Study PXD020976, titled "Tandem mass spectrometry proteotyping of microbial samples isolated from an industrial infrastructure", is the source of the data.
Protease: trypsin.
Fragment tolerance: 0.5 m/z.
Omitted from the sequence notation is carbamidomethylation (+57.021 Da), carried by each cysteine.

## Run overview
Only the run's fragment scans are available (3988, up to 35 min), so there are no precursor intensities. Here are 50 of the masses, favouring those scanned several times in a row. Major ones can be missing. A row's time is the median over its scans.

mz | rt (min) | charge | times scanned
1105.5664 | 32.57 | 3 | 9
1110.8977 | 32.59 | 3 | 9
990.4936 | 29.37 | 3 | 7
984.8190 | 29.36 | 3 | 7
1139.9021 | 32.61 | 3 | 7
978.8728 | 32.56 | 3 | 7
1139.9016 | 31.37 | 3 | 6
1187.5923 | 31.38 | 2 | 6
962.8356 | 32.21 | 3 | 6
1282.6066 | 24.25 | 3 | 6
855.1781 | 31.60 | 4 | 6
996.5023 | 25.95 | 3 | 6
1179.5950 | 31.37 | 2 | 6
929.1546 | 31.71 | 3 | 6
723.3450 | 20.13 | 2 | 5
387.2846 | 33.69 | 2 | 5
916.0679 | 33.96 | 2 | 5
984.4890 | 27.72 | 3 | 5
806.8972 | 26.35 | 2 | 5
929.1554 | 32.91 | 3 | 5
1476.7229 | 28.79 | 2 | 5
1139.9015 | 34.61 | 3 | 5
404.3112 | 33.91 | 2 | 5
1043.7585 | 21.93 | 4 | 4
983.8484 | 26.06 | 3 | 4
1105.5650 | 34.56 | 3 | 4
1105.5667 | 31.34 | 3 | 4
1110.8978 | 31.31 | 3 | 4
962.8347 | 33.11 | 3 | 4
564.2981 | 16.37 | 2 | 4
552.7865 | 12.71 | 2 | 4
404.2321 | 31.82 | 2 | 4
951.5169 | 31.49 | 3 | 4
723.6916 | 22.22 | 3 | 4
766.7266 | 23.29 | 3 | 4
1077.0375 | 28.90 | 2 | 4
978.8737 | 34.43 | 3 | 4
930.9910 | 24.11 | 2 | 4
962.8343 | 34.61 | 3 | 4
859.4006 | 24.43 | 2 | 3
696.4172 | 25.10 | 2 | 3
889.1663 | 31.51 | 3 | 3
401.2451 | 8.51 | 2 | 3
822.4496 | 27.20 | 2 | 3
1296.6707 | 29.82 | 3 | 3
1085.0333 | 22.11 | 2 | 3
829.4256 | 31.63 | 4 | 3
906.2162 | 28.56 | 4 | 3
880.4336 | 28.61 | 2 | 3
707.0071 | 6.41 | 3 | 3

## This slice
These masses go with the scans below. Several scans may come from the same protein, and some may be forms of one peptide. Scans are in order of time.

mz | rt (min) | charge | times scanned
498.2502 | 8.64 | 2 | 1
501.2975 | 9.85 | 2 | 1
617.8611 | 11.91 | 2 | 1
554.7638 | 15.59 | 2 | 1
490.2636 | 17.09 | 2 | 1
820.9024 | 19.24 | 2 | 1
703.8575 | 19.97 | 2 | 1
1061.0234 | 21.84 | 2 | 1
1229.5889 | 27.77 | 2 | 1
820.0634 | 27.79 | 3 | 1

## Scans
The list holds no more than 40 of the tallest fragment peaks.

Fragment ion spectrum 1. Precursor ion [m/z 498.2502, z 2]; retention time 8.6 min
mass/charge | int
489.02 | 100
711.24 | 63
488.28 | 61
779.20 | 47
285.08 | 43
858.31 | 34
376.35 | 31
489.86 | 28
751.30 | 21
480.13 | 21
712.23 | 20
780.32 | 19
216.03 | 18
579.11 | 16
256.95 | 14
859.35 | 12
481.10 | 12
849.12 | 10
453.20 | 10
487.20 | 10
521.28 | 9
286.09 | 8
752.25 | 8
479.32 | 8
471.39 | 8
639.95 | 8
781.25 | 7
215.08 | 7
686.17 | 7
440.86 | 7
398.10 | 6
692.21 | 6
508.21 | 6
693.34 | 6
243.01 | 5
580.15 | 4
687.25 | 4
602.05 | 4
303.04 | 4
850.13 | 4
Best candidate: HFGSVSAYK
Match confidence: 70%
Alternatives: SQSIADVM(ox)K picked at isotope +1, 15%
Different peptides fit this precursor.
Fragment annotation (first sequence):
ion	m/z
precursor-H2O(2+)	489.02
y7	711.24
b2	285.08
y8	858.31
y7+i	712.23
a2	256.95
y8+i	859.35
b8	849.12
b7	686.17
b8+i	850.13

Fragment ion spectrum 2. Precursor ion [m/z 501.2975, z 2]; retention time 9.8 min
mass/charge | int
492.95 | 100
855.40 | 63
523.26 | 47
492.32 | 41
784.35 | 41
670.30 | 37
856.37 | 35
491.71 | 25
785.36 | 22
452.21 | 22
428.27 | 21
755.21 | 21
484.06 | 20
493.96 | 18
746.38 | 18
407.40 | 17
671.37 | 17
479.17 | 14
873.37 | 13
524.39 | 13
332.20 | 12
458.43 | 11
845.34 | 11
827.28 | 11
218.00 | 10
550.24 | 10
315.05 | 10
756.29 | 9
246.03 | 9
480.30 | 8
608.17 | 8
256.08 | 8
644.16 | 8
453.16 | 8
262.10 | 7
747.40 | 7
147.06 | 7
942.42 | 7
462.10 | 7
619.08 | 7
Best candidate: RVPVAFNAK
Match confidence: 99%
Fragment annotation:
ion	m/z
b8	855.40
b5	523.26
precursor-H2O(2+)	492.32
b7	784.35
b6	670.30
b8+i	856.37
b7+i	785.36
b4	452.21
b8(2+)	428.27
y7	746.38
b6+i	671.37
y4	479.17
b5+i	524.39
y3	332.20
y8	845.34
y2	218.00
y5	550.24
y3-NH3	315.05
b2	256.08
b4+i	453.16
b5(2+)	262.10
y7+i	747.40
y1	147.06
y4-NH3	462.10

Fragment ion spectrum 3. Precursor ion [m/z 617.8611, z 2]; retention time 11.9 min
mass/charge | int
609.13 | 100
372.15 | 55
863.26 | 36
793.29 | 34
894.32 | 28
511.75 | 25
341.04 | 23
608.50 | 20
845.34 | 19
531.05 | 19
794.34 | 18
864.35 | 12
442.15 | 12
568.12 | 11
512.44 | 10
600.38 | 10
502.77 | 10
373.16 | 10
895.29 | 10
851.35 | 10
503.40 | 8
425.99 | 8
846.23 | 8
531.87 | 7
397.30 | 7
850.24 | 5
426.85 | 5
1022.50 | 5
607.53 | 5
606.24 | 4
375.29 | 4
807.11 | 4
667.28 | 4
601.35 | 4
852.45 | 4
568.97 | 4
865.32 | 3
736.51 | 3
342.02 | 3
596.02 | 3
Best candidate: VLQTPQPVPAGK
Match confidence: 90%
Fragment annotation:
ion	m/z
precursor-H2O(2+)	609.13
y4	372.15
b8	863.26
y8	793.29
y9	894.32
y10(2+)	511.75
b3	341.04
b8-H2O	845.34
y8+i	794.34
b8+i	864.35
b4	442.15
y6	568.12
y10-H2O(2+)	502.77
y4+i	373.16
y9+i	895.29
y8(2+)	397.30
y10	1022.50
b6	667.28
y6+i	568.97

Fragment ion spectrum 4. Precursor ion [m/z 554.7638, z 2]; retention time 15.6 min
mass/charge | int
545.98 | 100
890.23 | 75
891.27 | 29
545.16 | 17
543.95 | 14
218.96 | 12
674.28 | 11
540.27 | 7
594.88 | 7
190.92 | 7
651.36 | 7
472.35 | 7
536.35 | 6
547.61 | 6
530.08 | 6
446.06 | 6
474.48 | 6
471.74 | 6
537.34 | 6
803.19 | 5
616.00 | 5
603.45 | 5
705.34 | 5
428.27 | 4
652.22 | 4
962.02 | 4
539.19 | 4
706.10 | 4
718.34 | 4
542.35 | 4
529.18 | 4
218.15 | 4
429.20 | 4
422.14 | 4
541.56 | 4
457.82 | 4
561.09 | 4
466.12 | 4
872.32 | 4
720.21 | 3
Best candidate: SMSELDDIAK
Match confidence: 99%
Fragment annotation:
ion	m/z
precursor-H2O(2+)	545.98
y8	890.23
y5-NH3	543.95
b2	218.96
y6	674.28
a2	190.92
b5-H2O	530.08
y4	446.06
y7	803.19
y2	218.15
y5	561.09
y8-H2O	872.32

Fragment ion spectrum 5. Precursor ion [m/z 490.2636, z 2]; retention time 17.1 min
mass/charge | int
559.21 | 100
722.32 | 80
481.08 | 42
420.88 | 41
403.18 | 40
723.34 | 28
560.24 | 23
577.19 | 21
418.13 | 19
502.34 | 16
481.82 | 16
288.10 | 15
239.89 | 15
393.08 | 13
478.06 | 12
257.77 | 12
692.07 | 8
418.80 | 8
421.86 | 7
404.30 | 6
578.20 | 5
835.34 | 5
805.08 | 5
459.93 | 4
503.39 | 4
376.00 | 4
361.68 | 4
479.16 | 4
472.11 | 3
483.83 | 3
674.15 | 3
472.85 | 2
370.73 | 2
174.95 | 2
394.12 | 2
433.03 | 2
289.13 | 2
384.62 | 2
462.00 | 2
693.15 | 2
Best candidate: GSIYGVDLR
Match confidence: 99%
Fragment annotation:
ion	m/z
y5	559.21
y6	722.32
precursor-H2O(2+)	481.08
b4	420.88
y3	403.18
y6+i	723.34
y5+i	560.24
b6	577.19
y7(2+)	418.13
y4	502.34
y2	288.10
b3-H2O	239.89
a4	393.08
b5	478.06
b3	257.77
b7	692.07
b4+i	421.86
y3+i	404.30
b6+i	578.20
y7	835.34
y4+i	503.39
y6(2+)	361.68
b5+i	479.16
b7-H2O	674.15
y1	174.95
b7+i	693.15

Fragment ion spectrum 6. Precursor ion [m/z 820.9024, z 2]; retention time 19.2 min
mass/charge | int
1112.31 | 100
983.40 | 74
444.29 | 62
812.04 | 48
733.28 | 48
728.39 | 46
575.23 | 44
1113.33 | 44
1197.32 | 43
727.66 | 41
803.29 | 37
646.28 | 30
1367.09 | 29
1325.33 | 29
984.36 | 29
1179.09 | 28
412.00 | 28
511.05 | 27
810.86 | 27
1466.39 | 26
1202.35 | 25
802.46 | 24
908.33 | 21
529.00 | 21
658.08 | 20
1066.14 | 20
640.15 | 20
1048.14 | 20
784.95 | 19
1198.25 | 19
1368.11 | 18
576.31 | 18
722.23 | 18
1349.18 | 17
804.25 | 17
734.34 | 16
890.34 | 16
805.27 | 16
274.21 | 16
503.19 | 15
Best candidate: SVEGGVEYSSAMGLVR
Match confidence: 99%
Fragment annotation:
ion	m/z
y10	1112.31
y9	983.40
y4	444.29
precursor-H2O(2+)	812.04
y7	733.28
y5	575.23
y10+i	1113.33
b12	1197.32
y14(2+)	727.66
b8-H2O or y8-NH3	803.29
y6	646.28
y13	1325.33
y9+i	984.36
b5-H2O	412.00
b6-H2O	511.05
b15	1466.39
b9	908.33
b6	529.00
b7	658.08
b11	1066.14
b7-H2O	640.15
b11-H2O	1048.14
b12+i	1198.25
y5+i	576.31
y7+i	734.34
b9-H2O	890.34
y2	274.21

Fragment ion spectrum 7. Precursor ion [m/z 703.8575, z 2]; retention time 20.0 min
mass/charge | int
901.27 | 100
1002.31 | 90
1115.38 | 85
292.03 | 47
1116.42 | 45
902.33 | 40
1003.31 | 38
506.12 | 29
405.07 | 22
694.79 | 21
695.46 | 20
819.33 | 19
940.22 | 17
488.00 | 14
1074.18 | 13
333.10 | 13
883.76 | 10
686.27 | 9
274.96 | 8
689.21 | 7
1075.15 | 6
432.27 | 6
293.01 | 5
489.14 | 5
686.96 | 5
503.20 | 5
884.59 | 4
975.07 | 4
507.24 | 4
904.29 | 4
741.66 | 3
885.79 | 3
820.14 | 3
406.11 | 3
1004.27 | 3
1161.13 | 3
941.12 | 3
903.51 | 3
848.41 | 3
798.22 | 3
Best candidate: YQITPDWAVSAR
Match confidence: 99%
Fragment annotation:
ion	m/z
y8	901.27
y9	1002.31
y10	1115.38
b2	292.03
y10+i	1116.42
y8+i	902.33
y9+i	1003.31
b4	506.12
b3	405.07
precursor-H2O(2+)	694.79
b4-H2O	488.00
y3	333.10
b2-NH3	274.96
y6	689.21
y4	432.27
y5	503.20
b4+i	507.24
b7	904.29
b3+i	406.11

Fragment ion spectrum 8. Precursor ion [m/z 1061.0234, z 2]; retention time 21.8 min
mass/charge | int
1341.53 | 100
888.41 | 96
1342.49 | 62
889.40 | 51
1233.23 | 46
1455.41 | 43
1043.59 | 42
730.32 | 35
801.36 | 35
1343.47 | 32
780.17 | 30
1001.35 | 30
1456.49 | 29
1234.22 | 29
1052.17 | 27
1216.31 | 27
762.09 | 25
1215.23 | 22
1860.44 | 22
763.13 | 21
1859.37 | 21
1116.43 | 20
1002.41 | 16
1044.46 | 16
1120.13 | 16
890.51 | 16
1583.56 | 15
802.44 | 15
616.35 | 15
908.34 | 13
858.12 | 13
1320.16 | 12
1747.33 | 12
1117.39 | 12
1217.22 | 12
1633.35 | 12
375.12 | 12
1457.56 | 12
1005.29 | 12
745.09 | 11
Best candidate: ASFTMQNPQDLSANQLLSR
Match confidence: 99%
Fragment annotation:
ion	m/z
y12	1341.53
y8	888.41
y12+i	1342.49
y8+i	889.40
b11	1233.23
y13	1455.41
y6	730.32
y7	801.36
b7	780.17
y9	1001.35
y13+i	1456.49
b11+i	1234.22
precursor-H2O(2+)	1052.17
b11-NH3	1216.31
b7-H2O	762.09
b11-H2O	1215.23
y10	1116.43
y9+i	1002.41
b10	1120.13
y14	1583.56
y7+i	802.44
y5	616.35
y16(2+)	908.34
y15(2+)	858.12
y10+i	1117.39
b11-NH3+i	1217.22
b15	1633.35
y3	375.12
b9	1005.29

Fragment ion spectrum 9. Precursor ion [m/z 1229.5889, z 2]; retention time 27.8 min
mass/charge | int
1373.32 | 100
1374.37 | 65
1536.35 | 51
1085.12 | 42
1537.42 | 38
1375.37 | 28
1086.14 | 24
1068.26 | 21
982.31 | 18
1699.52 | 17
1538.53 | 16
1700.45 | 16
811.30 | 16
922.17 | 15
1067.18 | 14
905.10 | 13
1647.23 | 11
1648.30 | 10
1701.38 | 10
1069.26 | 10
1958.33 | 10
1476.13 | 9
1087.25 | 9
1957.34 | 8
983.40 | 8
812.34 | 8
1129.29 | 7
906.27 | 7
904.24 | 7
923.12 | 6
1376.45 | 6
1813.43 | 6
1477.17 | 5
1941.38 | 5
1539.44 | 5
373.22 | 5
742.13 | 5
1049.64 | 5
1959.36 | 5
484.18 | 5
Best candidate: APSFNELYYPFFGNPNVQPEK
Match confidence: 90%
Fragment annotation:
ion	m/z
y12	1373.32
y12+i	1374.37
y13	1536.35
b9	1085.12
y13+i	1537.42
b9+i	1086.14
b9-NH3	1068.26
y9	982.31
y14	1699.52
y14+i	1700.45
y7	811.30
b8	922.17
b9-H2O	1067.18
b8-NH3	905.10
b9-NH3+i	1069.26
y9+i	983.40
y7+i	812.34
y10	1129.29
b8-NH3+i	906.27
b8-H2O	904.24
b8+i	923.12
y3	373.22
b7-NH3	742.13
y4-NH3	484.18

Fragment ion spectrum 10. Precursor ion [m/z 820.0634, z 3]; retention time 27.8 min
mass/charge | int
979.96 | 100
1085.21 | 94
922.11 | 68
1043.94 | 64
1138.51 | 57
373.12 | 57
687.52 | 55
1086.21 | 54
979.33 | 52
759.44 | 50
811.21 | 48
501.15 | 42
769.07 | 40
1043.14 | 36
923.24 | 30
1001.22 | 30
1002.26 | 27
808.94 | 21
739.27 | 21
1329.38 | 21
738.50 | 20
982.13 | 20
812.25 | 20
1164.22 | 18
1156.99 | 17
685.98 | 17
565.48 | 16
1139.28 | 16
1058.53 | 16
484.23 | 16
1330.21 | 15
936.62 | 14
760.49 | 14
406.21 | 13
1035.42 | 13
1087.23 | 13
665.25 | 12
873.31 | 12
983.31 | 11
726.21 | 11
Same neutral mass as scan 9, in a different charge state and at about the same time. Recurring here: scan 9's b8, b9, y3, y7 and y9.
Best candidate: APSFNELYYPFFGNPNVQPEK
Match confidence: 90%
Fragment annotation:
ion	m/z
b9	1085.21
b8	922.11
b18(2+)	1043.94
y3	373.12
y12(2+)	687.52
b9+i	1086.21
b17(2+)	979.33
y7	811.21
y4	501.15
y13(2+)	769.07
b8+i	923.24
b12(2+)	739.27
b11	1329.38
y9	982.13
y7+i	812.25
b20(2+)	1156.99
y10(2+)	565.48
b11+i	1330.21
y7(2+)	406.21
b11(2+)	665.25
b15(2+)	873.31
y9+i	983.31

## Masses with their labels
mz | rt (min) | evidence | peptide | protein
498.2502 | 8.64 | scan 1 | HFGSVSAYK (uncertain) | TonB-dependent receptor (A0A7X2HM33), if the peptide is right
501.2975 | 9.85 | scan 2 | RVPVAFNAK | Thiol:disulfide interchange protein (A0A1C0XCN7)
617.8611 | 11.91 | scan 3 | VLQTPQPVPAGK | Thiol:disulfide interchange protein (A0A1C0XCN7)
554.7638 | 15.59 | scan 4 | SMSELDDIAK | Thiol:disulfide interchange protein (A0A1C0XCN7)
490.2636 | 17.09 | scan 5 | GSIYGVDLR | TonB-dependent receptor (A0A7X2HM33)
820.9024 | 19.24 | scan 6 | SVEGGVEYSSAMGLVR | TonB-dependent receptor (A0A7X2HM33)
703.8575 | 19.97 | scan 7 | YQITPDWAVSAR | TonB-dependent receptor (A0A7X2HM33)
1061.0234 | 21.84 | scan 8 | ASFTMQNPQDLSANQLLSR | TonB-dependent receptor (A0A7X2HM33)
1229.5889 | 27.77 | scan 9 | APSFNELYYPFFGNPNVQPEK | TonB-dependent receptor (A0A7X2HM33)
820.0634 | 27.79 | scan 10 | APSFNELYYPFFGNPNVQPEK | TonB-dependent receptor (A0A7X2HM33)

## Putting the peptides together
- Scans 2, 3 and 4: 3 peptides of Thiol:disulfide interchange protein (C0Q88_03435, A0A1C0XCN7, Ralstonia pickettii). These scans cover residues 35-46, 82-90 and 131-140 of its 218 residues.
- Scans 5, 6, 7, 8, 9 and 10: 5 peptides of TonB-dependent receptor (GJQ57_10025, A0A7X2HM33, Ralstonia pickettii). These scans cover residues 423-443, 446-461, 503-530 and 578-589 of its 624 residues. Scan 1 may belong here too.